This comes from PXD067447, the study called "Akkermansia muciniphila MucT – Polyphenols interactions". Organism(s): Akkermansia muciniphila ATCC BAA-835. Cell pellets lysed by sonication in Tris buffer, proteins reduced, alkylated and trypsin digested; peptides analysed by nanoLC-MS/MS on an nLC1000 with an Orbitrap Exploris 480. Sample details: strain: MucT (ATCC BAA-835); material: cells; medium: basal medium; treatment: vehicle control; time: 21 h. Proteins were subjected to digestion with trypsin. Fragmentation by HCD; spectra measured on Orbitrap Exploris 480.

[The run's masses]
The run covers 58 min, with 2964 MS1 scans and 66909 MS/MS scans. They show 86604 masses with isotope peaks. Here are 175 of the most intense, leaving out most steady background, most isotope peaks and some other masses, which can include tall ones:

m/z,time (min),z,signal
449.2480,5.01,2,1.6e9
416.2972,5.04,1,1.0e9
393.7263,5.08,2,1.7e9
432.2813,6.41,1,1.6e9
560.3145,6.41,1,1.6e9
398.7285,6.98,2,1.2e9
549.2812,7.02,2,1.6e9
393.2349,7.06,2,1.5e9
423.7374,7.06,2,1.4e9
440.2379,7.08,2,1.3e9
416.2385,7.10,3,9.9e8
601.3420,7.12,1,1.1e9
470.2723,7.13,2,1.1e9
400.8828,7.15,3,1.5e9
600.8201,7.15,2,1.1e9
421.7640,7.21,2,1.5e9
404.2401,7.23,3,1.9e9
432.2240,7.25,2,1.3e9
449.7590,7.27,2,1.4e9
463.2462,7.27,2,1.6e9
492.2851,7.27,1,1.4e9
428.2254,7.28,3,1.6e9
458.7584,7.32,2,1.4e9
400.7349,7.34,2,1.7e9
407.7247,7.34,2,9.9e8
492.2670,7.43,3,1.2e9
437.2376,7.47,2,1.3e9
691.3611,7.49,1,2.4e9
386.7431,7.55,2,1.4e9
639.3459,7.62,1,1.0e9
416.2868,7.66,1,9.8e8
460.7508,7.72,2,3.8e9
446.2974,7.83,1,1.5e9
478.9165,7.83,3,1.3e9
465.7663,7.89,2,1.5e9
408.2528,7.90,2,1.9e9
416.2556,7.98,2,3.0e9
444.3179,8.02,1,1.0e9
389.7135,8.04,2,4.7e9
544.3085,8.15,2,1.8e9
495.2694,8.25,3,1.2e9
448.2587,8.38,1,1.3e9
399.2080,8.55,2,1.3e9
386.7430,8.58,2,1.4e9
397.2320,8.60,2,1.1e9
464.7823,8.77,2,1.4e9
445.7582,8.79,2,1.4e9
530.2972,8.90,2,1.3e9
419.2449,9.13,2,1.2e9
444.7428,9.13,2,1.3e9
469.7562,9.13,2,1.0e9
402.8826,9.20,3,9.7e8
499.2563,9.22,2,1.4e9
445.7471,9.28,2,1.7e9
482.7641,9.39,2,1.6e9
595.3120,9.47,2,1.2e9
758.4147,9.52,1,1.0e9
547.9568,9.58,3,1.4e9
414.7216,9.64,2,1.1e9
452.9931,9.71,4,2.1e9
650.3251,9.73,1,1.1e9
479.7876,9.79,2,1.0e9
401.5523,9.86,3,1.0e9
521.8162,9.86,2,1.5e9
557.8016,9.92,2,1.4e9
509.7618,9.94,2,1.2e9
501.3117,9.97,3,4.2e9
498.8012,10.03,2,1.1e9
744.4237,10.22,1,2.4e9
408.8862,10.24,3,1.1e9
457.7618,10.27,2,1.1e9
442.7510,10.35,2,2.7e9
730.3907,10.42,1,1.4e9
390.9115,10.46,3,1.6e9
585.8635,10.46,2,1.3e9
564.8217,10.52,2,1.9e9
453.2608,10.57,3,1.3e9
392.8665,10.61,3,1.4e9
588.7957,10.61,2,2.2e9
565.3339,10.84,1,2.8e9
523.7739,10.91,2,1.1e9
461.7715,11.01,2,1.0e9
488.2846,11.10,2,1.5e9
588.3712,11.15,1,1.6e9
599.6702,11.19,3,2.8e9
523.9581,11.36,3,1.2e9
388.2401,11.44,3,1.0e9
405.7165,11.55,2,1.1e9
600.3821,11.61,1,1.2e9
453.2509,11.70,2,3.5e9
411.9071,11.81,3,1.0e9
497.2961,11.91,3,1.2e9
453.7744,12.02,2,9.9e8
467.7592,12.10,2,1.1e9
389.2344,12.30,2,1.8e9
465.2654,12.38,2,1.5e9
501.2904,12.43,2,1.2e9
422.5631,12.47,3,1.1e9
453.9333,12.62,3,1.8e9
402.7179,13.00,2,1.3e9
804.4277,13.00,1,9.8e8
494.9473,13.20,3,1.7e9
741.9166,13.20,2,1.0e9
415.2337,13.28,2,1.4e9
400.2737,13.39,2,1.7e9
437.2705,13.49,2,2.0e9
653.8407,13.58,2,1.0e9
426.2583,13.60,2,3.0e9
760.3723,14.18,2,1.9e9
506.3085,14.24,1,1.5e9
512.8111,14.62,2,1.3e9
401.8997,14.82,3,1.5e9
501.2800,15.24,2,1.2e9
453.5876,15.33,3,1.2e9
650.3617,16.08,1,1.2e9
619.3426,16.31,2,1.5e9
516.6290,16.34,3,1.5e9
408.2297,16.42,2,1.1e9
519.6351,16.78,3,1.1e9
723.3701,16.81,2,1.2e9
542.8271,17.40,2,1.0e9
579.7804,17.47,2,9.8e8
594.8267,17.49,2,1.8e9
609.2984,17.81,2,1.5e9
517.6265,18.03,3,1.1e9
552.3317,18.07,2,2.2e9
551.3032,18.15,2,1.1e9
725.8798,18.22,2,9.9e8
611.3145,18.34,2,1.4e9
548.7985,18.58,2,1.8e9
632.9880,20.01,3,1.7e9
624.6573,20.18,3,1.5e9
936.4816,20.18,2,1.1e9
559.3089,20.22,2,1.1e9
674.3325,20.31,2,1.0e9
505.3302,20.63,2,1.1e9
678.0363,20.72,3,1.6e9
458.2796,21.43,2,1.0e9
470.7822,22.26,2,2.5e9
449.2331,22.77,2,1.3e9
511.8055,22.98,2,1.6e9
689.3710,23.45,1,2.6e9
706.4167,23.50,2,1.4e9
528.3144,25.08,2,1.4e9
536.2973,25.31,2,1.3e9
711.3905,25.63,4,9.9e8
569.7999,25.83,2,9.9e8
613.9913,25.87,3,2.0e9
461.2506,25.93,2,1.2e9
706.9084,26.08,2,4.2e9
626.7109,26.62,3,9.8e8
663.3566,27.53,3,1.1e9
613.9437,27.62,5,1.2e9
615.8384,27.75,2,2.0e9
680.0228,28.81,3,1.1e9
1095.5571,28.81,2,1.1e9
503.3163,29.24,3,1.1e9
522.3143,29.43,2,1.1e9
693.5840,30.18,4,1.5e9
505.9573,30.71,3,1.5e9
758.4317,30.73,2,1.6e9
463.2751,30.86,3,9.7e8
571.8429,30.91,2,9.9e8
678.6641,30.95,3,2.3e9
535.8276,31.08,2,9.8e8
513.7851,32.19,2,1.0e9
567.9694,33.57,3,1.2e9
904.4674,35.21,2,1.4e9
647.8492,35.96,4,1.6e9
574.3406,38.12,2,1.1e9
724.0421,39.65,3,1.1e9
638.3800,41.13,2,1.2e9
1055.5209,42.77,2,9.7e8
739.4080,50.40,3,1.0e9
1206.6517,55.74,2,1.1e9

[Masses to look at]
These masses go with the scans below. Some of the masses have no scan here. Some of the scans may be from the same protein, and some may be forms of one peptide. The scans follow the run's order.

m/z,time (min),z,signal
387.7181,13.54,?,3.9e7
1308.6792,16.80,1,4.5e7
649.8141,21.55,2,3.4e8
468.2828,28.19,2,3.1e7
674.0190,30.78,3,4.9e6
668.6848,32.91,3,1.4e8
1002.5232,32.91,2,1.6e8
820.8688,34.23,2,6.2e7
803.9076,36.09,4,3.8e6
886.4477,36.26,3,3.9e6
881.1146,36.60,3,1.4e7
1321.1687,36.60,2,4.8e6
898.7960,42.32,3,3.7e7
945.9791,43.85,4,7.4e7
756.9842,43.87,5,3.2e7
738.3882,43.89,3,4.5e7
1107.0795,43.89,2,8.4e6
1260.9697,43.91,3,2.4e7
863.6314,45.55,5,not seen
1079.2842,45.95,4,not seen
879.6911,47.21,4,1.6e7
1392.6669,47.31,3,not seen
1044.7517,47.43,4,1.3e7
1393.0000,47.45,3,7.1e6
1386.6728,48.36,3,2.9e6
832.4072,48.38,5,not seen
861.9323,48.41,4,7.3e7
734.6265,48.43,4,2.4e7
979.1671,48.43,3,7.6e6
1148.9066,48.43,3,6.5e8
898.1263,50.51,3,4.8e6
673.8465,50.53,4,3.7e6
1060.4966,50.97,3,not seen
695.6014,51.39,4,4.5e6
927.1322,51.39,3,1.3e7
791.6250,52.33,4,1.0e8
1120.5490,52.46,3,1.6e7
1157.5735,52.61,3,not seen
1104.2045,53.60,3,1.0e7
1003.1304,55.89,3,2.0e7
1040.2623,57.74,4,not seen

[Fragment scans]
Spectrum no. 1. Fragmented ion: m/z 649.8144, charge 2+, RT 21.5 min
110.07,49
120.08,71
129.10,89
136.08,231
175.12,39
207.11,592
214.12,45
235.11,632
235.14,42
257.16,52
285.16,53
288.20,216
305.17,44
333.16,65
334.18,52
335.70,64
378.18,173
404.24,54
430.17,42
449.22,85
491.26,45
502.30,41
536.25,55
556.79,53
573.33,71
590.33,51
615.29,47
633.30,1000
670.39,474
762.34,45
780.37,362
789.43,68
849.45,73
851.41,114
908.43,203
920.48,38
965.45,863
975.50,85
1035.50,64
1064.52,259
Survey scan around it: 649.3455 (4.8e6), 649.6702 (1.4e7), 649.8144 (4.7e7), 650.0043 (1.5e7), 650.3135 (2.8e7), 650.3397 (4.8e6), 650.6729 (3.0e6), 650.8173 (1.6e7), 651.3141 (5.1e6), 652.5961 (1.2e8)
What it could be:
1. AYVGGAFPSAC(+71.04)GK (medium)
What each peak is:
633.30: y6
965.45: y10
235.11: b2
207.11: a2
780.37: y7
1064.52: y11
136.08: imm Y
908.43: y9
378.18: y3
851.41: y8
129.10: y1-H2O
449.22: y4
120.08: imm F
333.16: int(GGAF)
536.25: y5
285.16: int(VGGA)
334.18: b3
615.29: y6-H2O
214.12: int(VGG)

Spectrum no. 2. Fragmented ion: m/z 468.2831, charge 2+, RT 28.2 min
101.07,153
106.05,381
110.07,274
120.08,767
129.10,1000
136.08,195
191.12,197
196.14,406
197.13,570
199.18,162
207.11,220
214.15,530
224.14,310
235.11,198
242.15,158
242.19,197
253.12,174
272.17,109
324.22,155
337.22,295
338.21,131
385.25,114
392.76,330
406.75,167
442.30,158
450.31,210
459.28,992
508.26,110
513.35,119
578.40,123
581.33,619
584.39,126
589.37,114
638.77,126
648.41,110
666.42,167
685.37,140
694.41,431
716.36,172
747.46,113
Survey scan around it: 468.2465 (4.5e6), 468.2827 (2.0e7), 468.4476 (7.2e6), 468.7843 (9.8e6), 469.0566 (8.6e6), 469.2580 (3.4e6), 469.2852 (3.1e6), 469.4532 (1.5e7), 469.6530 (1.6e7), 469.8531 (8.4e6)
What it could be:
1. QLLIKSFS (low)
2. QILIKSFS (low)
Mass alone cannot separate the I and L versions.
What each peak is (top candidate):
459.28: precursor-H2O++
120.08: imm F
581.33: y5
214.15: a2
694.41: y6
106.05: y1
224.14: b2-H2O
337.22: b3-H2O
235.11: y2-H2O
242.19: int(IK)
253.12: y2
406.75: b7-H2O++
666.42: b6-NH3
442.30: int(LIKS)
242.15: b2
101.07: a1
338.21: b3-NH3
578.40: b5-H2O

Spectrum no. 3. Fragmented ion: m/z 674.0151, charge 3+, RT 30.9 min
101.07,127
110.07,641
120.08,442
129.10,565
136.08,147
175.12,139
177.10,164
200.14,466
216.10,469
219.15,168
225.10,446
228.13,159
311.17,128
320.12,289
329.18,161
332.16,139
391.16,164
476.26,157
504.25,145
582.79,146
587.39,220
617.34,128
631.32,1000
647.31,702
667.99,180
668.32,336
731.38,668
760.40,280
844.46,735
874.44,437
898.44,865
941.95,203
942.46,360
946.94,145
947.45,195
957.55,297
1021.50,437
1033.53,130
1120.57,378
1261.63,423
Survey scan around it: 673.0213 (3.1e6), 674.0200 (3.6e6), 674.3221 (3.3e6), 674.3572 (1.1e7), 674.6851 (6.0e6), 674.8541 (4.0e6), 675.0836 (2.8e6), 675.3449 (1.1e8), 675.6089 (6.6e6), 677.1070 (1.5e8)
What it could be:
1. TNLAM(+15.99)LVPPASYREAGWK (low)
What each peak is:
631.32: y11++
129.10: y1-H2O
216.10: b2
1261.63: y11
329.18: b3
136.08: imm Y
582.79: y10++
311.17: b3-H2O

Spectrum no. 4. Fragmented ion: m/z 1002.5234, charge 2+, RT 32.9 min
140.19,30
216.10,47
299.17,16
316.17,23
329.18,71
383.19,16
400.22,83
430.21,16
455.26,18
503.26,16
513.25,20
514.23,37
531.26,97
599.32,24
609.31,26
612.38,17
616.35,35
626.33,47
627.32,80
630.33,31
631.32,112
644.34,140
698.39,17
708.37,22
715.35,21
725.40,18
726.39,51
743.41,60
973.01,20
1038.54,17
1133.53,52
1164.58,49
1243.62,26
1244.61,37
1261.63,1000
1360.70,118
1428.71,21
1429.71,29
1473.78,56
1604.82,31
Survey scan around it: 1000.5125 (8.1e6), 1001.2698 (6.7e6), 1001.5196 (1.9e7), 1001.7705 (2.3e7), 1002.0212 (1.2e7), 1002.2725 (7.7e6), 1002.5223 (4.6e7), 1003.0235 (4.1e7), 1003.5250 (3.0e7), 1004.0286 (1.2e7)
What it could be:
1. TNLAMLVPPASYREAGWK (fairly high)
What each peak is:
1261.63: y11
644.34: b6
1360.70: y12
631.32: y11++
531.26: b5
400.22: b4
627.32: b6-NH3
329.18: b3
743.41: b7
1473.78: y13
726.39: b7-NH3
1164.58: y10
626.33: b6-H2O
216.10: b2
514.23: b5-NH3
1244.61: y11-NH3
616.35: a6
1604.82: y14
1243.62: y11-H2O
316.17: y2-NH3
513.25: b5-H2O
725.40: b7-H2O
299.17: int(NLA)
383.19: b4-NH3
503.26: a5
430.21: int(NLAM)

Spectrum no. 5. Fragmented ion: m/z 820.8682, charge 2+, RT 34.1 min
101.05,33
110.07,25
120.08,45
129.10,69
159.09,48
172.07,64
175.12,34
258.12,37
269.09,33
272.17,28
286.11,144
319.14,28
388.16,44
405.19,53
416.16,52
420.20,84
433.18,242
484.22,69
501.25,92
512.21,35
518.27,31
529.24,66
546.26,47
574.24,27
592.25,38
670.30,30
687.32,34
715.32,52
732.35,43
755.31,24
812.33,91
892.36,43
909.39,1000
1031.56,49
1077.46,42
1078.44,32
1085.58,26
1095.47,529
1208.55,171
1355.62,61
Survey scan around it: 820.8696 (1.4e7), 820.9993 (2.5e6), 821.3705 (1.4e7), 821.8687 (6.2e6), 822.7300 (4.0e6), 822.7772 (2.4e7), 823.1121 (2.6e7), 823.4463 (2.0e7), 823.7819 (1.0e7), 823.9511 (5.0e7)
What it could be:
1. NGNFIWPGYGDNMR (high)
What each peak is:
909.39: y8
1095.47: y9
433.18: b4
1208.55: y10
286.11: b3
812.33: y7
420.20: y3
529.24: b5-NH3
172.07: b2
1355.62: y11
405.19: a4
416.16: b4-NH3
715.32: b6-NH3
159.09: imm W
546.26: b5
120.08: imm F
732.35: b6
892.36: y8-NH3
1077.46: y9-H2O
592.25: y5
258.12: a3
175.12: y1
269.09: b3-NH3
1078.44: y9-NH3
518.27: a5
319.14: int(GNF)
574.24: y5-H2O
755.31: y6

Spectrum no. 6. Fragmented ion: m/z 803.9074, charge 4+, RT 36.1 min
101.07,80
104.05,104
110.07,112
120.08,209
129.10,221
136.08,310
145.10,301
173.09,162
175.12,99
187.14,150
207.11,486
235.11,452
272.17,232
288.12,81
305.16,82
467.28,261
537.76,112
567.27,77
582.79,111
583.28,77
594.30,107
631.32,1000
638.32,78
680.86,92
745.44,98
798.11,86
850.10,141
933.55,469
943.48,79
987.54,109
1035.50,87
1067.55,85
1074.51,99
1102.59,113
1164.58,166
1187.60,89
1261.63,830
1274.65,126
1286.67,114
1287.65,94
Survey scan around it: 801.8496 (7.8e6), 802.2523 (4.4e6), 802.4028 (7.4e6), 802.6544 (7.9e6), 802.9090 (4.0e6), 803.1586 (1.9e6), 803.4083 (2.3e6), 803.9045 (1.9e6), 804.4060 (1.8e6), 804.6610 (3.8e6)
Relative to scan 4, the neutral mass is about 1208.57 Da heavier. The peaks in common include that scan's y10, y11 and y11++.
What it could be:
1. AYVGGAFPSACGKTNLAMLVPPASYREAGWK (low)
What each peak is:
631.32: y11++
1261.63: y11
207.11: a2
235.11: b2
136.08: imm Y
129.10: y1-H2O
120.08: imm F
1164.58: y10
582.79: y10++
104.05: imm M
680.86: y12++

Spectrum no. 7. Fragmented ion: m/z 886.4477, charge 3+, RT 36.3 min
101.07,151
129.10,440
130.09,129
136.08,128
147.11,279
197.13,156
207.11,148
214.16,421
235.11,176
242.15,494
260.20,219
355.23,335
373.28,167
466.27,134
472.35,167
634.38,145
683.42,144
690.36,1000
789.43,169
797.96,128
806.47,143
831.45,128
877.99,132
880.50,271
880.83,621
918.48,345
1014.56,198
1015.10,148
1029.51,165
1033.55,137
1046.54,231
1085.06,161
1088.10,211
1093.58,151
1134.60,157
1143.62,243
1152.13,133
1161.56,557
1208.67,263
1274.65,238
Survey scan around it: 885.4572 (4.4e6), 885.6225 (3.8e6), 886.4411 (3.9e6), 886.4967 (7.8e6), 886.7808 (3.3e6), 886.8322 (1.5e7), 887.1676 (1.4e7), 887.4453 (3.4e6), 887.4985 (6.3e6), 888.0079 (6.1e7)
What it could be:
1. AYVGGAFPSACGKTNLAM(+15.99)LVPPASYR (low)
What each peak is:
690.36: y6
235.11: b2
789.43: y7
207.11: a2
136.08: imm Y
Likely also present: QLLQFGIKKIDVIDQSEDDVLIK/3 at m/z 886.50, with y1 147.11, b2 242.15, y2 260.20, b3 355.23, y3 373.28, y4 472.35, y7 831.45, y8 918.48, y9 1046.54, y10 1161.56, y11 1274.65

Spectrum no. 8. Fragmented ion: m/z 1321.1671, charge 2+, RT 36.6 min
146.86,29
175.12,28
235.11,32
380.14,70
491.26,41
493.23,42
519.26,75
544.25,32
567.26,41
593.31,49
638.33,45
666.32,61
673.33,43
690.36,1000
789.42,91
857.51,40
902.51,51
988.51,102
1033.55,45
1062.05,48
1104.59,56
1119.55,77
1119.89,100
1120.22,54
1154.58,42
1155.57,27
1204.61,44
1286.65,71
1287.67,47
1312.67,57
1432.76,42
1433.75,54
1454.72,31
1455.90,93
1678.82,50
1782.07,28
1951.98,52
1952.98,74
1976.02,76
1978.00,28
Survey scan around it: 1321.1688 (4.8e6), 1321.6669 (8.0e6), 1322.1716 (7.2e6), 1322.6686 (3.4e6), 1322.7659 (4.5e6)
What it could be:
1. AYVGGAFPSACGKTNLAMLVPPASYR (fairly high)
What each peak is:
690.36: y6
988.51: y19++
789.42: y7
1976.02: y19
519.26: b6
1952.98: b20 M+1
666.32: b7
1312.67: precursor-NH3++
1104.59: y10
1951.98: b20
902.51: y8
593.31: y5
1062.05: y20++
1033.55: y9
638.33: a7
673.33: y6-NH3
1154.58: y23++
1432.76: y13
491.26: a6
544.25: int(PSACGK)
235.11: b2
175.12: y1

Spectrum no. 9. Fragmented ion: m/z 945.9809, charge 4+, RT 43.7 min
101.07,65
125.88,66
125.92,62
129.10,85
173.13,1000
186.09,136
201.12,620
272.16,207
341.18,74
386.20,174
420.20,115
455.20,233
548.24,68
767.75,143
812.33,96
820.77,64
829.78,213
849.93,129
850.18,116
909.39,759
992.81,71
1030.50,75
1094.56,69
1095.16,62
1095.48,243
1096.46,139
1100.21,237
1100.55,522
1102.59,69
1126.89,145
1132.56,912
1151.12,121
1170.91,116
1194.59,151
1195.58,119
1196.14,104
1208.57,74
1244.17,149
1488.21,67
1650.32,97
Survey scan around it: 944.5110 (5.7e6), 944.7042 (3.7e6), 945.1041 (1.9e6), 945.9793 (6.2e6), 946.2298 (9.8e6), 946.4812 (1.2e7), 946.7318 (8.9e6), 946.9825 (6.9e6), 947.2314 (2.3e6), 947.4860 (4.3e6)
Relative to scan 5, the neutral mass is about 2140.17 Da heavier. The peaks in common include that scan's y3, y7, y8 and y9.
What it could be:
1. TVANPPLIFNVNWFRKDKNGNFIWPGYGDNMR (fairly high)
What each peak is:
173.13: a2
1132.56: y28+++
909.39: y8
201.12: b2
1100.55: y27+++ M+1
1095.48: y9
1100.21: y27+++
455.20: y8++
272.16: b3
386.20: b4
186.09: int(AN)
420.20: y3
812.33: y7
548.24: y9++
1488.21: y24++

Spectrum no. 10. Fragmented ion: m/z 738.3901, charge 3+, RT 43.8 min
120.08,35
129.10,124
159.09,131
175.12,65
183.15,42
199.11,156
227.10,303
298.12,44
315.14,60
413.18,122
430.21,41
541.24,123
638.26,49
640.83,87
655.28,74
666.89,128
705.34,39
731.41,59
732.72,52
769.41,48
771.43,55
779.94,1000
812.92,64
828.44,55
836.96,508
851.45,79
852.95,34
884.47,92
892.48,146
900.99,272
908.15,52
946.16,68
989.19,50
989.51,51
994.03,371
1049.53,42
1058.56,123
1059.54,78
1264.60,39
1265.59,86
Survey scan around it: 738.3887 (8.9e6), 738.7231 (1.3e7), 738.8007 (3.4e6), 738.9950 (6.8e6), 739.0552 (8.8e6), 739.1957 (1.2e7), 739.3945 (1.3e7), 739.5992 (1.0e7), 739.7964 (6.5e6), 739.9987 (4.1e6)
What it could be:
1. PEWQNPEGVSLSAILFGGRR (fairly high)
What each peak is:
779.94: y15++
836.96: y16++
994.03: y18++
227.10: b2
900.99: y17++
199.11: a2
892.48: y17-NH3++
159.09: imm W
666.89: y13++
541.24: b4
1058.56: y19++
413.18: b3
655.28: b5
175.12: y1
315.14: int(WQ)
731.41: y14++
828.44: y16-NH3++
771.43: y15-NH3++
732.72: precursor-NH3+++
638.26: b5-NH3
120.08: imm F

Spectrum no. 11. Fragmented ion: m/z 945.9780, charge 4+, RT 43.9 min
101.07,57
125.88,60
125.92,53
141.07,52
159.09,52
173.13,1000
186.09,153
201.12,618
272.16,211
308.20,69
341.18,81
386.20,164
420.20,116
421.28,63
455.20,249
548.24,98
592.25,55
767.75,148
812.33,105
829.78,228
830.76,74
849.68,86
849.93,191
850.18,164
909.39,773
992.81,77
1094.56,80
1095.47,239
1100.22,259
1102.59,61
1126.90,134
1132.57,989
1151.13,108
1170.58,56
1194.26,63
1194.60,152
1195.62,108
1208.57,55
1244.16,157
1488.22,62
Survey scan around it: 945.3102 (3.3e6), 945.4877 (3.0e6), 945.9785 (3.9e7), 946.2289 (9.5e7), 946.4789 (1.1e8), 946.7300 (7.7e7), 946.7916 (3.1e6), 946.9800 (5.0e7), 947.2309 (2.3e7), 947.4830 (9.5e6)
Same precursor as scan 9 and at about the same time. Recurring here: that scan's y7, y8, y8++, y9, y9++, y24++, y27+++ and y28+++.
What it could be:
1. TVANPPLIFNVNWFRKDKNGNFIWPGYGDNMR (fairly high)
What each peak is:
173.13: a2
1132.57: y28+++
909.39: y8
201.12: b2
1100.22: y27+++
455.20: y8++
1095.47: y9
272.16: b3
386.20: b4
186.09: int(AN)
1194.60: y30+++ M+1
420.20: y3
812.33: y7
548.24: y9++
308.20: int(PPL)
421.28: int(PPLI)
1194.26: y30+++
1488.22: y24++
1170.58: y29+++
592.25: y5
159.09: imm W

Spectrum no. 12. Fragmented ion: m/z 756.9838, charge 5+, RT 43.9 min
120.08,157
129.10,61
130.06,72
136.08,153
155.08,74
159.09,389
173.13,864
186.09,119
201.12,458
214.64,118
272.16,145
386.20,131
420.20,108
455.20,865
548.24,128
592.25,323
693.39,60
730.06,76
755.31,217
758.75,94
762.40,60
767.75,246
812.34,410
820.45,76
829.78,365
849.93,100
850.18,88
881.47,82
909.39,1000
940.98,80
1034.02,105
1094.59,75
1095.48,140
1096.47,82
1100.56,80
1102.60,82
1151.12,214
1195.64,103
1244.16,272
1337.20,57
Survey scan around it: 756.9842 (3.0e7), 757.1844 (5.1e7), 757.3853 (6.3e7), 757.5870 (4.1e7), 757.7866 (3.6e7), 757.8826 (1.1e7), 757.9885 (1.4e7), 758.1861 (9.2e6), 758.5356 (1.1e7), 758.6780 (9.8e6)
Same neutral mass as scan 11, in a different charge state and at about the same time. The peaks in common include scan 11's b3, b4, y3, y5, y7, y8, y8++ and y9++.
What it could be:
1. TVANPPLIFNVNWFRKDKNGNFIWPGYGDNMR (fairly high)
What each peak is:
909.39: y8
455.20: y8++
173.13: a2
201.12: b2
812.34: y7
159.09: imm W
592.25: y5
755.31: y6
120.08: imm F
136.08: imm Y
272.16: b3
386.20: b4
548.24: y9++
186.09: int(AN)
420.20: y3
155.08: int(PG)
693.39: b7

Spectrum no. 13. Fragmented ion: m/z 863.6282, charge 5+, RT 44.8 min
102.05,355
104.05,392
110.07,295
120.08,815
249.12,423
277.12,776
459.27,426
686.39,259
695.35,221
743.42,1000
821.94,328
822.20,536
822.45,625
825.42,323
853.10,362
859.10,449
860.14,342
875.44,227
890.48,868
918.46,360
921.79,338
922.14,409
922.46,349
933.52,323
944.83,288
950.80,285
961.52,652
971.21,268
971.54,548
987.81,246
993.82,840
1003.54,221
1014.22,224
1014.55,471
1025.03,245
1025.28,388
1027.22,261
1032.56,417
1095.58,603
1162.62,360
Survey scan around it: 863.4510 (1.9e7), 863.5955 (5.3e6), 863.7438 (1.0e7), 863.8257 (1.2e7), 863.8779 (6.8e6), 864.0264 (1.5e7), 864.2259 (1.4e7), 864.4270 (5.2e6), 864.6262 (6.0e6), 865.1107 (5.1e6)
What it could be:
1. RATTMPLVFQSRDWTHGVYVGATMGSEMTAAAFGNIGQVR (fairly high)
What each peak is:
743.42: y7
890.48: y8
993.82: b27+++
120.08: imm F
961.52: y9
859.10: b23+++
459.27: y4
1032.56: y10
104.05: imm M
102.05: imm E
921.79: b25+++
825.42: b22+++
110.07: imm H
950.80: b26+++
686.39: y6
695.35: b18+++

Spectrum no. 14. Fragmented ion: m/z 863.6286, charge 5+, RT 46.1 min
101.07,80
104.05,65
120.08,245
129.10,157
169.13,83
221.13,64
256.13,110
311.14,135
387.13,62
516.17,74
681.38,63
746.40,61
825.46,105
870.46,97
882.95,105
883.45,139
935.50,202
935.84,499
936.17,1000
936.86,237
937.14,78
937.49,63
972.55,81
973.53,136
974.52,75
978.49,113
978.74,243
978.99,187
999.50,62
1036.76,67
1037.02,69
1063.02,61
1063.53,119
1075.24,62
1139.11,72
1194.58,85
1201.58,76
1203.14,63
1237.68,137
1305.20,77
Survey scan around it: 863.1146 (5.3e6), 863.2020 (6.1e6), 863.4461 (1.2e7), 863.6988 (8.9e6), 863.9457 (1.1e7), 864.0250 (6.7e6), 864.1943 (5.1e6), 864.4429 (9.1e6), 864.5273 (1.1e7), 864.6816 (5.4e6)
What it could be:
1. ATTMPLVFQSRDWTHGVYVGATMGSEMTAAAFGNIGQVRR (low)
What each peak is:
120.08: imm F
883.45: y17++ M+1
256.13: b3-H2O
825.46: y7-NH3
882.95: y17++
101.07: imm Q
1201.58: b22-NH3++
1037.02: b18-H2O++
104.05: imm M
1063.02: y21++
746.40: y14++

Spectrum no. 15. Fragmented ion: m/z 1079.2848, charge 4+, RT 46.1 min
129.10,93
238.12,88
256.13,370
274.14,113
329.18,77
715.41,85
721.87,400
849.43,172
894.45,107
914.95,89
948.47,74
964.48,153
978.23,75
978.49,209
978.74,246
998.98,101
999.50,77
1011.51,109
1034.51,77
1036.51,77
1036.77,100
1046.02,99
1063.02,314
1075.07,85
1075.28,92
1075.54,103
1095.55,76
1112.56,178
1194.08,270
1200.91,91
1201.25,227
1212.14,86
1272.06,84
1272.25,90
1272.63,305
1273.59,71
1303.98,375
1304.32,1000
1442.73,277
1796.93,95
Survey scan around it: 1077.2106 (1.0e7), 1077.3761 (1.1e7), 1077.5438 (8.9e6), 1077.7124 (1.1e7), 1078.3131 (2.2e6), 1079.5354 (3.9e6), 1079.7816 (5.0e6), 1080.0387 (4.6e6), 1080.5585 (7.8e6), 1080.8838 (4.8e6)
What it could be:
1. ATTMPLVFQSRDWTHGVYVGATMGSEMTAAAFGNIGQVRR (fairly high)
What each peak is:
1304.32: y36+++ M+1
1303.98: y36+++
256.13: b3-H2O
1063.02: y21++
1194.08: y23++
1201.25: y33+++ M+1
1112.56: y22++
964.48: b17++
274.14: b3
998.98: y19++
1046.02: b18++
1200.91: y33+++
914.95: b16++
329.18: int(VGAT)
1034.51: y20++
1095.55: b19++
948.47: y18++

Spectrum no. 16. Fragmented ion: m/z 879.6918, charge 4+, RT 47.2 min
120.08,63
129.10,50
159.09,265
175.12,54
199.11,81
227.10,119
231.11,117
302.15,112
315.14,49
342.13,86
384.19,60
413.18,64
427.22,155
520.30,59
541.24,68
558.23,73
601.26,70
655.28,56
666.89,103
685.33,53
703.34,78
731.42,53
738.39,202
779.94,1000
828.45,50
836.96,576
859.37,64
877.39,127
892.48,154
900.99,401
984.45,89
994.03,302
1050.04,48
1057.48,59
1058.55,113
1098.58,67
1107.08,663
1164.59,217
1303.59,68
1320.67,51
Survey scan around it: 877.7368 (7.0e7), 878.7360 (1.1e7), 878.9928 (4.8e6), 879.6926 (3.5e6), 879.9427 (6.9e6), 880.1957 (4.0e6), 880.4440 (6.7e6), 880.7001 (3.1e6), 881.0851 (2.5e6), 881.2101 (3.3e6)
What it could be:
1. FTAPASQC(+71.04)PTIDPEWQNPEGVSLSAILFGGRR (low)
What each peak is:
779.94: y15++
1107.08: y20++
836.96: y16++
900.99: y17++
994.03: y18++
159.09: imm W
1164.59: y21++
738.39: y20+++
427.22: int(PTID)
892.48: y17-NH3++
877.39: b8
227.10: int(PE)
231.11: b2-H2O
1058.55: y19++
302.15: b3-H2O
666.89: y13++
342.13: int(DPE)
199.11: int(PT)
703.34: b7
558.23: int(EWQN)
1303.59: b12
541.24: int(PEWQ)
413.18: int(PEW)
859.37: b8-H2O
120.08: imm F
384.19: int(PASQ)
520.30: y15+++
1057.48: b10-H2O
655.28: int(PEWQN)
175.12: y1
731.42: y14++
685.33: b7-H2O
828.45: y16-NH3++
315.14: int(WQ)
1050.04: y19-NH3++

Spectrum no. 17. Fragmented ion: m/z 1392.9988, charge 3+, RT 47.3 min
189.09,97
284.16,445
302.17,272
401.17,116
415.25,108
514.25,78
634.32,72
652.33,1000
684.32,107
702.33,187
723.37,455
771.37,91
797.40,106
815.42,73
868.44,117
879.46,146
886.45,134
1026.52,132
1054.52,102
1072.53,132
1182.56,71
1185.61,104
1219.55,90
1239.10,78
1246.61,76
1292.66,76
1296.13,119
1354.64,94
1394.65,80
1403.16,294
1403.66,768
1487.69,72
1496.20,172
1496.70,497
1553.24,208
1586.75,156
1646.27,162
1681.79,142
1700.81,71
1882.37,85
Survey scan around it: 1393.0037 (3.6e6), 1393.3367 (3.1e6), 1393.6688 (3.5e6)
What it could be: no peptide assigned

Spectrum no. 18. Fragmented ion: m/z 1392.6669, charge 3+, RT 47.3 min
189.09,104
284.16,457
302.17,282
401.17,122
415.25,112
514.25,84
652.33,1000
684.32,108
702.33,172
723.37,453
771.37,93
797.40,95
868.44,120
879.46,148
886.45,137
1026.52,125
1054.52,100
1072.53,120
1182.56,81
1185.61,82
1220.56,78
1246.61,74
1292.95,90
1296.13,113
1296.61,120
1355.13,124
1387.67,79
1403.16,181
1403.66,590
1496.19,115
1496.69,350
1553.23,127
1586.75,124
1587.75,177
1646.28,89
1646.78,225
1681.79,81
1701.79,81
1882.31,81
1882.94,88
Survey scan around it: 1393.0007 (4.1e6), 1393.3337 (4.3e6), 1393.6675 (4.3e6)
What it could be:
1. TSIIGDDIAWIWPHEDGTFHAINPENGYFGVAPGTSYK (fairly high)
What each peak is:
652.33: y6
284.16: b3-H2O
723.37: y7
1496.69: y27++ M+1
302.17: b3
1587.75: y15 M+1
702.33: b7
879.46: y9
886.45: b9
1026.52: y10
1586.75: y15
401.17: int(IGDD)
1072.53: b10
868.44: b9-H2O
1496.19: y27++
415.25: b4
684.32: b7-H2O
189.09: b2
1054.52: b10-H2O
797.40: b8-H2O
1185.61: b11
1246.61: y12

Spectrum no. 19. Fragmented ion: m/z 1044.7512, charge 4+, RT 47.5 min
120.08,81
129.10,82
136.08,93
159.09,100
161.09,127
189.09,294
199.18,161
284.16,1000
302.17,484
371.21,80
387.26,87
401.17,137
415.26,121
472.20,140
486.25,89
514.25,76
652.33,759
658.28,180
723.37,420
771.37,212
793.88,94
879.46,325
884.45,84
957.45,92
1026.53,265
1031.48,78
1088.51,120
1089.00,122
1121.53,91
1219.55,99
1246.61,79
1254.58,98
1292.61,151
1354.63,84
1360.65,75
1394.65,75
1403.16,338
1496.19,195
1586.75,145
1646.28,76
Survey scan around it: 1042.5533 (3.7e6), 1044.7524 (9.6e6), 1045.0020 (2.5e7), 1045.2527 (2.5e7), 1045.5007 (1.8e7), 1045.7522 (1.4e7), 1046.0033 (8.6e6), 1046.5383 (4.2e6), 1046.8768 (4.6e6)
The same neutral mass as scan 18, at another charge and at about the same time. The peaks in common include that scan's b4, y6, y7, y9, y10, y12, y15 and y27++.
What it could be:
1. TSIIGDDIAWIWPHEDGTFHAINPENGYFGVAPGTSYK (fairly high)
What each peak is:
284.16: b3-H2O
652.33: y6
302.17: b3
723.37: y7
1403.16: y26++
879.46: y9
189.09: b2
1026.53: y10
1496.19: y27++
1586.75: y15
401.17: int(IGDD)
161.09: a2
415.26: b4
159.09: imm W
1254.58: y34+++
793.88: y15++
136.08: imm Y
486.25: int(WIW)
387.26: a4
1354.63: y25++
129.10: y1-H2O
120.08: imm F
371.21: int(IAW)
1246.61: y12
1360.65: y13

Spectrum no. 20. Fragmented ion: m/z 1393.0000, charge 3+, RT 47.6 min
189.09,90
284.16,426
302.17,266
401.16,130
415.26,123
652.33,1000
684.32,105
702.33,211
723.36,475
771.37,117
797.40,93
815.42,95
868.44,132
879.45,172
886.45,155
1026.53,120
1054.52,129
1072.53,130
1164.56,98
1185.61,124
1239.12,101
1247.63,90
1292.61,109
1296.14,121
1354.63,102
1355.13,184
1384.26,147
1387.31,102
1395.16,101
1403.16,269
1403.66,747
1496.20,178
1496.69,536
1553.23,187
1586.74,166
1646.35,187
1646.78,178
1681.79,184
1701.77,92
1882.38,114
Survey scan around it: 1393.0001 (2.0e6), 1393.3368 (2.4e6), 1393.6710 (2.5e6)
Compared with scan 18, the neutral mass is about 1.00 Da heavier. Recurring here: scan 18's b9, b10, b11, y6, y7, y9, y10 and y15. Shifted by that mass, divided by the ion's charge: scan 18's y27++ to 1496.69.
What it could be:
1. TSIIGDDIAWIWPHEDGTFHAIN(+0.98)PENGYFGVAPGTSYK (medium)
2. TSIIGDDIAWIWPHEDGTFHAINPEN(+0.98)GYFGVAPGTSYK (very low)
The site of the modification is ambiguous.
What each peak is (top candidate):
652.33: y6
1403.66: y26++
1496.69: y27++
723.36: y7
284.16: b3-H2O
302.17: b3
702.33: b7
1553.23: y28++
1681.79: y30++
879.45: y9
1586.74: y15
886.45: b9
868.44: b9-H2O
401.16: int(IGDD)
1072.53: b10
1054.52: b10-H2O
1185.61: b11
415.26: b4
1026.53: y10
1882.38: b35-NH3++
1292.61: y35+++
684.32: b7-H2O
1387.31: precursor-NH3+++
1164.56: y22++
815.42: b8
797.40: b8-H2O
1701.77: y16
189.09: b2

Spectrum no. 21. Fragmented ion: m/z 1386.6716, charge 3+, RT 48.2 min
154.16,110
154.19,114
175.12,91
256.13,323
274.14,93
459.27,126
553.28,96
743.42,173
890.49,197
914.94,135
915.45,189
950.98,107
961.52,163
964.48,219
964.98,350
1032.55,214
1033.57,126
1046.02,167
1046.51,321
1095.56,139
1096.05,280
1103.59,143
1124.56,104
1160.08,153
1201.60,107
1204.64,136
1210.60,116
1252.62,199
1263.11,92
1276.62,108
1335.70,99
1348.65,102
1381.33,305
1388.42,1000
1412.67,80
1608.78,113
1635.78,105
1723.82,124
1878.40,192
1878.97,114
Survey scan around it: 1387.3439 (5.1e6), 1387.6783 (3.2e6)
Relative to scan 13, this peptide measures about 156.11 Da lighter. Recurring here: scan 13's y4, y7, y8 and y9.
What it could be:
1. ATTMPLVFQSRDWTHGVYVGATMGSEMTAAAFGNIGQVR (fairly high)
What each peak is:
964.98: b17++ M+1
256.13: b3-H2O
964.48: b17++
890.49: y8
915.45: b16++ M+1
743.42: y7
961.52: y9
1103.59: y11
1204.64: y12
914.94: b16++
459.27: y4
1608.78: y16
274.14: b3
175.12: y1

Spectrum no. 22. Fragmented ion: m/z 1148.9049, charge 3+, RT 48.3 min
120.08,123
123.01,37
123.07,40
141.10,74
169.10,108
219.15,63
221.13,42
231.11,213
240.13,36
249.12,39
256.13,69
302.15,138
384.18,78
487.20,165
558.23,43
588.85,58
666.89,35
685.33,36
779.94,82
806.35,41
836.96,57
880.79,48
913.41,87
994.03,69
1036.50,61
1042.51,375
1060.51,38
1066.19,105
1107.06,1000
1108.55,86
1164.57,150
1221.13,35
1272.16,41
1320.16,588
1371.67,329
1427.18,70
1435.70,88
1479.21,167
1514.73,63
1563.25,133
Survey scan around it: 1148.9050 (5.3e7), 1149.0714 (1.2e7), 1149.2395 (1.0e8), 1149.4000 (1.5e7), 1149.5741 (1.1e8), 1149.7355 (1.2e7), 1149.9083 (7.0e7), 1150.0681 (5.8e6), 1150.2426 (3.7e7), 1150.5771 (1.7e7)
Against scan 10, this peptide measures about 1231.54 Da heavier. Shared peaks include that scan's y13++, y15++, y16++ and y18++.
What it could be:
1. FTAPASQCPTIDPEWQNPEGVSLSAILFGGRR (fairly high)
What each peak is:
1107.06: y20++
1320.16: y24++
1042.51: y29+++
1371.67: y25++
231.11: b2-H2O
1479.21: y27++
1164.57: y21++
302.15: b3-H2O
1563.25: y29++
120.08: imm F
169.10: int(AP)
1066.19: y30+++
1435.70: y26++
779.94: y15++
384.18: int(PASQ)
141.10: int(AP-CO)
1427.18: y26-NH3++
994.03: y18++
256.13: int(PAS)
1514.73: y28++
588.85: y11++
836.96: y16++
221.13: a2
806.35: b8
249.12: b2
685.33: b7-H2O
666.89: y13++
1221.13: y22++

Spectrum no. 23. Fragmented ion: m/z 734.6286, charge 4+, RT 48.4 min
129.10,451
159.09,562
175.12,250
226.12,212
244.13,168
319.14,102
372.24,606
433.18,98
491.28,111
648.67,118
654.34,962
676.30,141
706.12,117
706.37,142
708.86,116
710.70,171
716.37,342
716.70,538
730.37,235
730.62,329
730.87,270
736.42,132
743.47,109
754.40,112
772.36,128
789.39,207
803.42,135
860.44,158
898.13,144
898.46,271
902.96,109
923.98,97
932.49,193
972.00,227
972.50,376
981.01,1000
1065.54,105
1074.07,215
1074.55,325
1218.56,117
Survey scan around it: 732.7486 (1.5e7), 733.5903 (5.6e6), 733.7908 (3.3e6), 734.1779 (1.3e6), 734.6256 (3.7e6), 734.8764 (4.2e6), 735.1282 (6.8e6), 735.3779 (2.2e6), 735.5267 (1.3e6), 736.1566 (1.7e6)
What it could be:
1. DKNGNFIWPGYGDNMRVLDWILRR (fairly high)
What each peak is:
981.01: y16++
654.34: y16+++
372.24: y5++
159.09: imm W
716.70: y17+++ M+1
972.50: y16-NH3++
716.37: y17+++
730.62: precursor-NH3++++ M+1
898.46: y22+++ M+1
730.87: precursor-NH3++++ M+2
175.12: y1
730.37: precursor-NH3++++
972.00: y16-H2O++
226.12: b2-H2O
789.39: b7
932.49: y15++
244.13: b2
898.13: y22+++
676.30: b6
736.42: y11++
772.36: b7-NH3
491.28: y11+++
743.47: y5
1065.54: y17-NH3++
319.14: int(GNF)
433.18: int(NGNF)

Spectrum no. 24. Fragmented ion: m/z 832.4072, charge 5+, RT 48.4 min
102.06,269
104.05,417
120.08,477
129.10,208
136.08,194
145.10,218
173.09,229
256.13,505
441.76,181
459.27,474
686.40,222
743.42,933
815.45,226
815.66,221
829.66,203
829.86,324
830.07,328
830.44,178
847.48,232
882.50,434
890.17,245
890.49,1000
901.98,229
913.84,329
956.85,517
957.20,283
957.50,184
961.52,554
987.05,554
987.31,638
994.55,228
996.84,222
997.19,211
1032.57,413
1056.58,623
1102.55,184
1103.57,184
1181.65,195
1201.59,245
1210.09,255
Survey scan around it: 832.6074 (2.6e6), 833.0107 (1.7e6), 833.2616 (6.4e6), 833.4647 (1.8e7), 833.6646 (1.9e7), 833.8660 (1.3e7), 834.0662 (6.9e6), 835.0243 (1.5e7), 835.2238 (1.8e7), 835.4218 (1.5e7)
The same neutral mass as scan 21, in a different charge state and at about the same time. The peaks in common include scan 21's y4, y7, y8 and y9.
What it could be:
1. ATTMPLVFQSRDWTHGVYVGATMGSEMTAAAFGNIGQVR (low)
What each peak is:
890.49: y8
743.42: y7
961.52: y9
256.13: b3-H2O
120.08: imm F
459.27: y4
104.05: imm M
1032.57: y10
102.06: imm E
1210.09: b22++
1201.59: b22-NH3++
173.09: b2
686.40: y6
145.10: a2
136.08: imm Y

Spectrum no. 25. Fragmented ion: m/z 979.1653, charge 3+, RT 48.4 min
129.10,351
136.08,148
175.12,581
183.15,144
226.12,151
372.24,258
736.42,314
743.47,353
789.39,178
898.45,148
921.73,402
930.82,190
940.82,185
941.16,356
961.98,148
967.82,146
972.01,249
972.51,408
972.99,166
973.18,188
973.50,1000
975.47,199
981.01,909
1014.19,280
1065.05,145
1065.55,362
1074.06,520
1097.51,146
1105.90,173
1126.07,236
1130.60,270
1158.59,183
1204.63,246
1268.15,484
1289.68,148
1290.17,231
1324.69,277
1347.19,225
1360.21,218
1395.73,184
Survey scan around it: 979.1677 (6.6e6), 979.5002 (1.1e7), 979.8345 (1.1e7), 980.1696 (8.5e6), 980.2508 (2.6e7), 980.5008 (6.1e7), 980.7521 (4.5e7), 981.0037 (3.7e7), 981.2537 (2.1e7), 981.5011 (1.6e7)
The same neutral mass as scan 23, at another charge and at about the same time. The peaks in common include that scan's b7, y1, y5, y5++, y11++ and y16++.
What it could be:
1. DKNGNFIWPGYGDNMRVLDWILRR (fairly high)
What each peak is:
973.50: precursor-NH3+++
981.01: y16++
175.12: y1
1074.06: y17++
972.51: y16-NH3++
1065.55: y17-NH3++
941.16: y23+++ M+1
743.47: y5
736.42: y11++
1130.60: y18++
372.24: y5++
972.01: y16-H2O++
975.47: b8
973.18: precursor-H2O+++
940.82: y23+++
789.39: b7
226.12: b2-H2O
136.08: imm Y
1289.68: y21++
1065.05: y17-H2O++

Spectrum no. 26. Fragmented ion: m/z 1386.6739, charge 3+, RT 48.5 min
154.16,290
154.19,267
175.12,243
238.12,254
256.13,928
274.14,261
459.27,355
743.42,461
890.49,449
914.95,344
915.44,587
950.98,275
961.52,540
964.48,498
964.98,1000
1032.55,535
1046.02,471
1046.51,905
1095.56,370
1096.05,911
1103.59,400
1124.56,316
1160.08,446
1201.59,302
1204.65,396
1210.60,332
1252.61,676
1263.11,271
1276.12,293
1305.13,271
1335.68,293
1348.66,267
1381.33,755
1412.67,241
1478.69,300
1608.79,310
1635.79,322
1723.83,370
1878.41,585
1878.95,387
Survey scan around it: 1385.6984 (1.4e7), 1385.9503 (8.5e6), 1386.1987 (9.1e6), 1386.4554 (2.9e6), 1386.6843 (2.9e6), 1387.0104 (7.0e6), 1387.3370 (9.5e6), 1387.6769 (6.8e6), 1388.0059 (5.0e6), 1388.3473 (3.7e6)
Same precursor as scan 21 and at about the same time. The peaks in common include scan 21's y1, y4, y7, y8, y9, y11, y12 and y16.
What it could be:
1. ATTMPLVFQSRDWTHGVYVGATMGSEMTAAAFGNIGQVR (fairly high)
What each peak is:
964.98: b17++ M+1
256.13: b3-H2O
1046.51: b18++ M+1
915.44: b16++ M+1
961.52: y9
1032.55: y10
964.48: b17++
1046.02: b18++
743.42: y7
890.49: y8
1103.59: y11
1204.65: y12
1095.56: b19++
459.27: y4
914.95: b16++
1608.79: y16
1201.59: b22-NH3++
1335.68: y13
274.14: b3
175.12: y1

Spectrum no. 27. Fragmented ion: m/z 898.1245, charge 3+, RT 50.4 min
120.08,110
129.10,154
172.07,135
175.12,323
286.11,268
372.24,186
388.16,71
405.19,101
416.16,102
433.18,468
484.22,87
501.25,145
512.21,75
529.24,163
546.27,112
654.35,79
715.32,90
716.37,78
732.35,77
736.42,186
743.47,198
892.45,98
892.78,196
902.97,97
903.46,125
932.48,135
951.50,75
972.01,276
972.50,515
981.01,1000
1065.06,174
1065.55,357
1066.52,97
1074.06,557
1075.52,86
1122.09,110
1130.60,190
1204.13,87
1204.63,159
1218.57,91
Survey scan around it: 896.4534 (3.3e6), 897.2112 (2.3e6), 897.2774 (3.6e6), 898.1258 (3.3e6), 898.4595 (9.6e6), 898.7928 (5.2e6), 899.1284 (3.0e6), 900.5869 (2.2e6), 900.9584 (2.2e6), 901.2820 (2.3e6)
Against scan 25, this peptide measures about 243.12 Da lighter. The peaks in common include scan 25's y1, y5, y5++, y11++, y16++, y17++ and y18++. Shifted by that mass: scan 25's b7 to 546.27 (b5 here), b8 to 732.35 (b6 here).
What it could be:
1. NGNFIWPGYGDNMRVLDWILRR (fairly high)
What each peak is:
981.01: y16++
1074.06: y17++
972.50: y16-NH3++
433.18: b4
1065.55: y17-NH3++
175.12: y1
972.01: y16-H2O++
286.11: b3
743.47: y5
892.78: precursor-NH3+++ M+1
1130.60: y18++
372.24: y5++
736.42: y11++
529.24: b5-NH3
1204.63: y19++ M+1
172.07: b2
932.48: y15++
546.27: b5
1122.09: y18-NH3++
120.08: imm F
416.16: b4-NH3
405.19: a4
892.45: precursor-NH3+++
715.32: b6-NH3
1204.13: y19++
732.35: b6

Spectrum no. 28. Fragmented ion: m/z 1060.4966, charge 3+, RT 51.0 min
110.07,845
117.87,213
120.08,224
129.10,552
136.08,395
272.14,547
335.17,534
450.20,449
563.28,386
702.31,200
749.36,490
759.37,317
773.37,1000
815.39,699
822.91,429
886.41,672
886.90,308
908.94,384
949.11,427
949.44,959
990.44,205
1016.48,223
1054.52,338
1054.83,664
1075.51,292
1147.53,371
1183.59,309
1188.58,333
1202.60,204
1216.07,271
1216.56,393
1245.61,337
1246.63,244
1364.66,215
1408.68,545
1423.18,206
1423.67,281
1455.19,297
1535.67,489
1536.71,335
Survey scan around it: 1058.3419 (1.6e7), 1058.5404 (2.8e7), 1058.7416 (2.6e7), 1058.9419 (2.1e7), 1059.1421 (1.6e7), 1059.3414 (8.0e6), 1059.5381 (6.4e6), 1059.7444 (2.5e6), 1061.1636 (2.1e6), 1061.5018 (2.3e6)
What it could be:
1. RDPMAMLP(+15.99)FIGYHVGDYWQHWLDMGK (medium)
2. RDPMAM(+15.99)LPFIGYHVGDYWQHWLDMGK (very low)
3. RDPM(+15.99)AMLPFIGYHVGDYWQHWLDMGK (very low)
The site of the modification is ambiguous.
What each peak is (top candidate):
773.37: b13++
110.07: imm H
815.39: b7
129.10: y1-H2O
272.14: b2
1408.68: b12
335.17: y3
749.36: y6
1535.67: y12
450.20: y4
822.91: b14++
136.08: imm Y
563.28: y5
1147.53: b19++
1245.61: b11
1188.58: b10
1075.51: b9
120.08: imm F
702.31: b6

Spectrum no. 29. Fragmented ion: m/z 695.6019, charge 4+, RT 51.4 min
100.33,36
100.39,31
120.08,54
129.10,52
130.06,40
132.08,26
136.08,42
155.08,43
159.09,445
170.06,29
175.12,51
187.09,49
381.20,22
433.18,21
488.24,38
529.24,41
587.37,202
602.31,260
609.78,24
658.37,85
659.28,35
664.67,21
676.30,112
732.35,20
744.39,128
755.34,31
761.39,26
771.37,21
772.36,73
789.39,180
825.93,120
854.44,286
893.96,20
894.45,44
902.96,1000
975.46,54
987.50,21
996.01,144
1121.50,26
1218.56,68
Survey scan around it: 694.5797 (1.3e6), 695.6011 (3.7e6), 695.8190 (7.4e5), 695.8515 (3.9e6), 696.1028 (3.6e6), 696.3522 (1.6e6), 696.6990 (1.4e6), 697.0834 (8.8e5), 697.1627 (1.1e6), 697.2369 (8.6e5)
Relative to scan 25, this peptide measures about 156.10 Da lighter. Shared peaks include scan 25's b7, b8 and y1. Shifted by that mass, divided by the ion's charge: scan 25's y5 to 587.37 (y4 here), y11++ to 658.37 (y10++ here), y16++ to 902.96 (y15++ here), y17++ to 996.01 (y16++ here).
What it could be:
1. DKNGNFIWPGYGDNMRVLDWILR (fairly high)
What each peak is:
902.96: y15++
159.09: imm W
854.44: y14++
602.31: y15+++
587.37: y4
789.39: b7
996.01: y16++
744.39: y12++
825.93: y13++
676.30: b6
658.37: y10++
772.36: b7-NH3
120.08: imm F
975.46: b8
175.12: y1
894.45: y15-NH3++
155.08: int(PG)
136.08: imm Y
529.24: b5
488.24: b8++
659.28: b6-NH3
761.39: a7
433.18: int(NGNF)
893.96: y15-H2O++

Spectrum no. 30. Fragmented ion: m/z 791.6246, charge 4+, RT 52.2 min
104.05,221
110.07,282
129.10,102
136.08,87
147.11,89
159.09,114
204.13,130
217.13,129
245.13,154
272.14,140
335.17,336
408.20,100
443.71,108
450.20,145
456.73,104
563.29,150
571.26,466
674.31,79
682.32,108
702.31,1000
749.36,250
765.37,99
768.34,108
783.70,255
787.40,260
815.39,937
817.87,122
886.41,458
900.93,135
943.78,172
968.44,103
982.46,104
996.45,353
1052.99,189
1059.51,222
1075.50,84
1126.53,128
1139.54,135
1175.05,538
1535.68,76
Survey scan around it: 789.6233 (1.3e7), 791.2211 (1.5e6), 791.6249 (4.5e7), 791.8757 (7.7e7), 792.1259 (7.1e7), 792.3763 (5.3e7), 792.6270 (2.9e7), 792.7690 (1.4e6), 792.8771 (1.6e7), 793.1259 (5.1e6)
What it could be:
1. RDPMAMLPFIGYHVGDYWQHWLDMGK (high)
What each peak is:
702.31: b6
815.39: b7
1175.05: y19++
571.26: b5
996.45: y16++
335.17: y3
110.07: imm H
787.40: a7
783.70: y19+++
749.36: y6
1059.51: b9
104.05: imm M
1052.99: y17++
943.78: b23+++
245.13: int(PF)
563.29: y5
450.20: y4
272.14: b2
900.93: b16++
1139.54: b19++
204.13: y2
217.13: int(PF-CO)
1126.53: y18++
817.87: y13++
159.09: imm W
682.32: y10++
443.71: y7++
768.34: y12++
456.73: b8++
982.46: b17++
129.10: y1-H2O
408.20: b7++
765.37: b13++
147.11: y1
136.08: imm Y
1075.50: b18++
674.31: a6
1535.68: y12

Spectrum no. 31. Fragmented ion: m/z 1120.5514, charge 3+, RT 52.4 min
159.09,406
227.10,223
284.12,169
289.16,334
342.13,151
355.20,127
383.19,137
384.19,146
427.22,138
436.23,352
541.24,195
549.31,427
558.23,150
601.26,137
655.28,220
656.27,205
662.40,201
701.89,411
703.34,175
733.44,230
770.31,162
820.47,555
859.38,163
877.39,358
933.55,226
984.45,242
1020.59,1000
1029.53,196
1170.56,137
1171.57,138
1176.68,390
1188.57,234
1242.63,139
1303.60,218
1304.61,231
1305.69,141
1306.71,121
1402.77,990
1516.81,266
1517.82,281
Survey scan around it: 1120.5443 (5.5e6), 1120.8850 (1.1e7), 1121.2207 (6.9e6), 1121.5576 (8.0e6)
What it could be:
1. FTAPASQC(+71.04)PTIDPEWQNPEGVSLSAILFGGR (fairly high)
What each peak is:
1020.59: y10
1402.77: y14
820.47: y8
549.31: y5
701.89: y14++
159.09: imm W
1176.68: y12
877.39: b8
436.23: y4
289.16: y3
1517.82: y15 M+1
1516.81: y15
1188.57: b11
1304.61: b12 M+1
733.44: y7
933.55: y9
227.10: int(PE)
655.28: int(PEWQN)
1303.60: b12
662.40: y6
541.24: int(PEWQ)
703.34: b7
284.12: int(PEG)
859.38: b8-H2O
342.13: int(DPE)
558.23: int(EWQN)
384.19: int(PASQ)
427.22: int(PTID)
1171.57: b11-H2O M+1
383.19: int(PEGV)
1170.56: b11-H2O

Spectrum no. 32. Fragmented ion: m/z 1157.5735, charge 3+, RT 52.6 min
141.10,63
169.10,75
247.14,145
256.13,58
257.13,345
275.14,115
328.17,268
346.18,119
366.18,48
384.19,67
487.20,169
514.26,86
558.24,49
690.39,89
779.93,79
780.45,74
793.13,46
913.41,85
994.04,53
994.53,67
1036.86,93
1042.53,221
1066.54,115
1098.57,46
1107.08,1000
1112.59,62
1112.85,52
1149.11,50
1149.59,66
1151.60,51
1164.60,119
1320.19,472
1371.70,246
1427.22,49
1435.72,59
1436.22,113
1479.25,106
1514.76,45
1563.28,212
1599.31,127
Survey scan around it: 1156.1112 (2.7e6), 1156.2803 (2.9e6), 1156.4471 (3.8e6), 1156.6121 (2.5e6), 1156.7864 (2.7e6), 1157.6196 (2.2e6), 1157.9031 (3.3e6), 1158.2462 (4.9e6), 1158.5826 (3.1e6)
What it could be:
1. (+26.02)-FTAPASQCPTIDPEWQNPEGVSLSAILFGGRR (very low)
What each peak is:
1107.08: y20++
1320.19: y24++
257.13: b2-H2O
328.17: b3-H2O
1371.70: y25++
1042.53: y29+++
1563.28: y29++
487.20: int(PASQC)
247.14: a2
346.18: b3
1164.60: y21++
275.14: b2
1436.22: y26++ M+1
1479.25: y27++
514.26: b5
779.93: y15++
169.10: int(AP)
384.19: int(PASQ)
141.10: int(AP-CO)
1435.72: y26++
256.13: int(PAS)
994.04: y18++
1427.22: y26-NH3++
1098.57: y20-NH3++
1514.76: y28++

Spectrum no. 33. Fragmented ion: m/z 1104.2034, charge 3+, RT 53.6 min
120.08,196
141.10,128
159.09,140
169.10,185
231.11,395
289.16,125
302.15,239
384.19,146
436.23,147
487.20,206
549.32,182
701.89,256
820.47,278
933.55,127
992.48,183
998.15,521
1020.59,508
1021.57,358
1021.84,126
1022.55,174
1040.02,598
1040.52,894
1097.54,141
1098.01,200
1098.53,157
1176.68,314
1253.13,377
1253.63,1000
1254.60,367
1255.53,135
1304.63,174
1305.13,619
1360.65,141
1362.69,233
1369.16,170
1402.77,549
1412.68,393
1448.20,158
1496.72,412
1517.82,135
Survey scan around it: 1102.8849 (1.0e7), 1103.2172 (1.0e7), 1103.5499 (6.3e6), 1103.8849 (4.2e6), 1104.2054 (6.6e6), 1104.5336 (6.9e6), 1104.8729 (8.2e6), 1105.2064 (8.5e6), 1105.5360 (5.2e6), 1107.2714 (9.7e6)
What it could be:
1. FTAPASQCPTIDPEWQNPEGVSLSAILFGGR, carrying a sodium ion in place of a proton (+21.982 Da) at an undetermined site (low)
What each peak is:
1253.63: y23++ M+1
1040.52: y19++ M+1
1040.02: y19++
1402.77: y14
1020.59: y10
231.11: b2-H2O
1253.13: y23++
1176.68: y12
820.47: y8
701.89: y14++
302.15: b3-H2O
487.20: int(PASQC)
120.08: imm F
169.10: int(AP)
549.32: y5
1304.63: y24++
1098.53: precursor-NH3+++
436.23: y4
384.19: int(PASQ)
1097.54: y20++
159.09: imm W
141.10: int(AP-CO)
933.55: y9
289.16: y3

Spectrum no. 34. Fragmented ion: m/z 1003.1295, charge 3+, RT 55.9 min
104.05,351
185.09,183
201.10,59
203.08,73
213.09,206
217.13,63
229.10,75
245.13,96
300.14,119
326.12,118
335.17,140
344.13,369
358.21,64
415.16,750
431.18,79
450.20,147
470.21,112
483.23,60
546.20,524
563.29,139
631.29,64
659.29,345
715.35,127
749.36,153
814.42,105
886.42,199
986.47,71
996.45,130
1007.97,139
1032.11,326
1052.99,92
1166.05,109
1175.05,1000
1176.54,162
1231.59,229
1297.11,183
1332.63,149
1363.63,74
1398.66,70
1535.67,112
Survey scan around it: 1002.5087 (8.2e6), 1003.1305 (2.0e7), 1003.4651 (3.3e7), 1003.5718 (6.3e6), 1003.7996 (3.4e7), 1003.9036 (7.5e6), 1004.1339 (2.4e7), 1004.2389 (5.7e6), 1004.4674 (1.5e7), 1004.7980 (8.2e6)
Relative to scan 30, this peptide measures about 156.10 Da lighter. The peaks in common include that scan's y3, y4, y5, y6, y12, y16++, y17++ and y19++. Moved by the same mass: scan 30's b5 to 415.16 (b4 here), b6 to 546.20 (b5 here), b7 to 659.29 (b6 here).
What it could be:
1. DPMAMLPFIGYHVGDYWQHWLDMGK (high)
What each peak is:
1175.05: y19++
415.16: b4
546.20: b5
344.13: b3
104.05: imm M
659.29: b6
1231.59: y20++
213.09: b2
886.42: y7
185.09: a2
1297.11: y21++
749.36: y6
1332.63: y22++
450.20: y4
335.17: y3
563.29: y5
996.45: y16++
715.35: int(PFIGYH)
300.14: int(PMA)
326.12: b3-H2O
1535.67: y12
1166.05: y19-H2O++
245.13: int(PF)
1052.99: y17++
229.10: int(PM)
1363.63: y10
203.08: int(MA)
358.21: int(LPF)
631.29: a6
217.13: int(PF-CO)
201.10: int(PM-CO)

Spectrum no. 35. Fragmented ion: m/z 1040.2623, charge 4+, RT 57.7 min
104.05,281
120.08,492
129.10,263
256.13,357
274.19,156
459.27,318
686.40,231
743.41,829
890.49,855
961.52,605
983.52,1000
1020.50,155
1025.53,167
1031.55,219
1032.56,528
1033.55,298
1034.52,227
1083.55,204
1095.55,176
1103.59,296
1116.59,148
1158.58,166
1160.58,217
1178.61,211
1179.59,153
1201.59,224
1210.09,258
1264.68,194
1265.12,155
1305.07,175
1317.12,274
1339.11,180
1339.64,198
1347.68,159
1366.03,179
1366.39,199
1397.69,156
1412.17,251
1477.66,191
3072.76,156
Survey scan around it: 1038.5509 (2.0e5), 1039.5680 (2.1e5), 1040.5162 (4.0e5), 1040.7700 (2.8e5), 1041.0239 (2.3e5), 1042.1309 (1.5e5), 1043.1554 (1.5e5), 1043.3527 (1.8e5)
Same neutral mass as scan 26, in a different charge state, but 9 min later. Recurring here: scan 26's b19++, y4, y7, y8, y9, y10 and y11.
What it could be:
1. ATTMPLVFQSRDWTHGVYVGATMGSEMTAAAFGNIGQVR (fairly high)
What each peak is:
890.49: y8
743.41: y7
961.52: y9
1032.56: y10
120.08: imm F
256.13: b3-H2O
459.27: y4
1103.59: y11
104.05: imm M
1210.09: b22++
1412.17: b26++
686.40: y6
1201.59: b22-NH3++
1339.11: b25-NH3++
1095.55: b19++
1347.68: b12
274.19: y2

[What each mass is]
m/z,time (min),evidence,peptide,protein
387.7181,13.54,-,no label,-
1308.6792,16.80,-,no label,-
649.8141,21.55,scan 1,AYVGGAFPSAC(+71.04)GK (uncertain),"pckG, if the peptide is right"
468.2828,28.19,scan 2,QLLIKSFS (I or L uncertain),pckG
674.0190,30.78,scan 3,TNLAM(+15.99)LVPPASYREAGWK (uncertain),"pckG, if the peptide is right"
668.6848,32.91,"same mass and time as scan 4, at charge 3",TNLAMLVPPASYREAGWK,pckG
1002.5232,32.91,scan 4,TNLAMLVPPASYREAGWK,pckG
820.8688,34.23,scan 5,NGNFIWPGYGDNMR,pckG
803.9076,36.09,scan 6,AYVGGAFPSACGKTNLAMLVPPASYREAGWK (uncertain),"pckG, if the peptide is right"
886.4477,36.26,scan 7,AYVGGAFPSACGKTNLAM(+15.99)LVPPASYR (uncertain),"pckG, if the peptide is right"
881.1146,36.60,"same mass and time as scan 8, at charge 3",AYVGGAFPSACGKTNLAMLVPPASYR,pckG
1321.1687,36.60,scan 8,AYVGGAFPSACGKTNLAMLVPPASYR,pckG
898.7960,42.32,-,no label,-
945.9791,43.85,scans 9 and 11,TVANPPLIFNVNWFRKDKNGNFIWPGYGDNMR,pckG
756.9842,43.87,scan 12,TVANPPLIFNVNWFRKDKNGNFIWPGYGDNMR,pckG
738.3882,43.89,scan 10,PEWQNPEGVSLSAILFGGRR,pckG
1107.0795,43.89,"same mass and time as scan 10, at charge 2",PEWQNPEGVSLSAILFGGRR,pckG
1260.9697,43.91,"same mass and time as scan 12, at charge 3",TVANPPLIFNVNWFRKDKNGNFIWPGYGDNMR,pckG
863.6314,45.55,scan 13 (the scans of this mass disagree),RATTMPLVFQSRDWTHGVYVGATMGSEMTAAAFGNIGQVR,pckG
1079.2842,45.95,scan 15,ATTMPLVFQSRDWTHGVYVGATMGSEMTAAAFGNIGQVRR,pckG
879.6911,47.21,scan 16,FTAPASQC(+71.04)PTIDPEWQNPEGVSLSAILFGGRR (only a guess),"pckG, if the peptide is right"
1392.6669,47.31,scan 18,TSIIGDDIAWIWPHEDGTFHAINPENGYFGVAPGTSYK,pckG
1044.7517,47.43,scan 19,TSIIGDDIAWIWPHEDGTFHAINPENGYFGVAPGTSYK,pckG
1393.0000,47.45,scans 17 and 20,TSIIGDDIAWIWPHEDGTFHAIN(+0.98)PENGYFGVAPGTSYK (uncertain),"pckG, if the peptide is right"
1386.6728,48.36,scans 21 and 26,ATTMPLVFQSRDWTHGVYVGATMGSEMTAAAFGNIGQVR,pckG
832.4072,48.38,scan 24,ATTMPLVFQSRDWTHGVYVGATMGSEMTAAAFGNIGQVR (uncertain),"pckG, if the peptide is right"
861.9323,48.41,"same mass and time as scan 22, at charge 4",FTAPASQCPTIDPEWQNPEGVSLSAILFGGRR,pckG
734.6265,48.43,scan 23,DKNGNFIWPGYGDNMRVLDWILRR,pckG
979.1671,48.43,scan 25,DKNGNFIWPGYGDNMRVLDWILRR,pckG
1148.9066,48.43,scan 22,FTAPASQCPTIDPEWQNPEGVSLSAILFGGRR,pckG
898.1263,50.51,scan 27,NGNFIWPGYGDNMRVLDWILRR,pckG
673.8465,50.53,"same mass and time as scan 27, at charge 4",NGNFIWPGYGDNMRVLDWILRR,pckG
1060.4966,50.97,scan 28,RDPMAMLP(+15.99)FIGYHVGDYWQHWLDMGK (site uncertain),pckG
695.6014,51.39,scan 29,DKNGNFIWPGYGDNMRVLDWILR,pckG
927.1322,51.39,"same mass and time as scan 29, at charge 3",DKNGNFIWPGYGDNMRVLDWILR,pckG
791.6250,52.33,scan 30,RDPMAMLPFIGYHVGDYWQHWLDMGK,pckG
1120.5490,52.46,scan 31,FTAPASQC(+71.04)PTIDPEWQNPEGVSLSAILFGGR,pckG
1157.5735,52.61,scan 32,(+26.02)-FTAPASQCPTIDPEWQNPEGVSLSAILFGGRR (only a guess),"pckG, if the peptide is right"
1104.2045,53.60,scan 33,"FTAPASQCPTIDPEWQNPEGVSLSAILFGGR and a sodium ion in place of a proton (+21.982 Da), position not fixed by the fragments (only a guess)","pckG, if the peptide is right"
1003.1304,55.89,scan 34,DPMAMLPFIGYHVGDYWQHWLDMGK,pckG
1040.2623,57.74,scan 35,ATTMPLVFQSRDWTHGVYVGATMGSEMTAAAFGNIGQVR,pckG

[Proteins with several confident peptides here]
- Scans 2, 4, 5, 8, 9, 10, 11, 12, 13, 15, 18, 19, 21, 22, 23, 25, 26, 27, 28, 29, 30, 31, 34 and 35: 17 peptides of Phosphoenolpyruvate carboxykinase [GTP] (pckG, B2URF0). These scans cover residues 264-332, 394-530 and 601-608 of its 608 residues. Scans 1, 3, 6, 7, 14, 16, 20, 24, 32 and 33 may belong here too.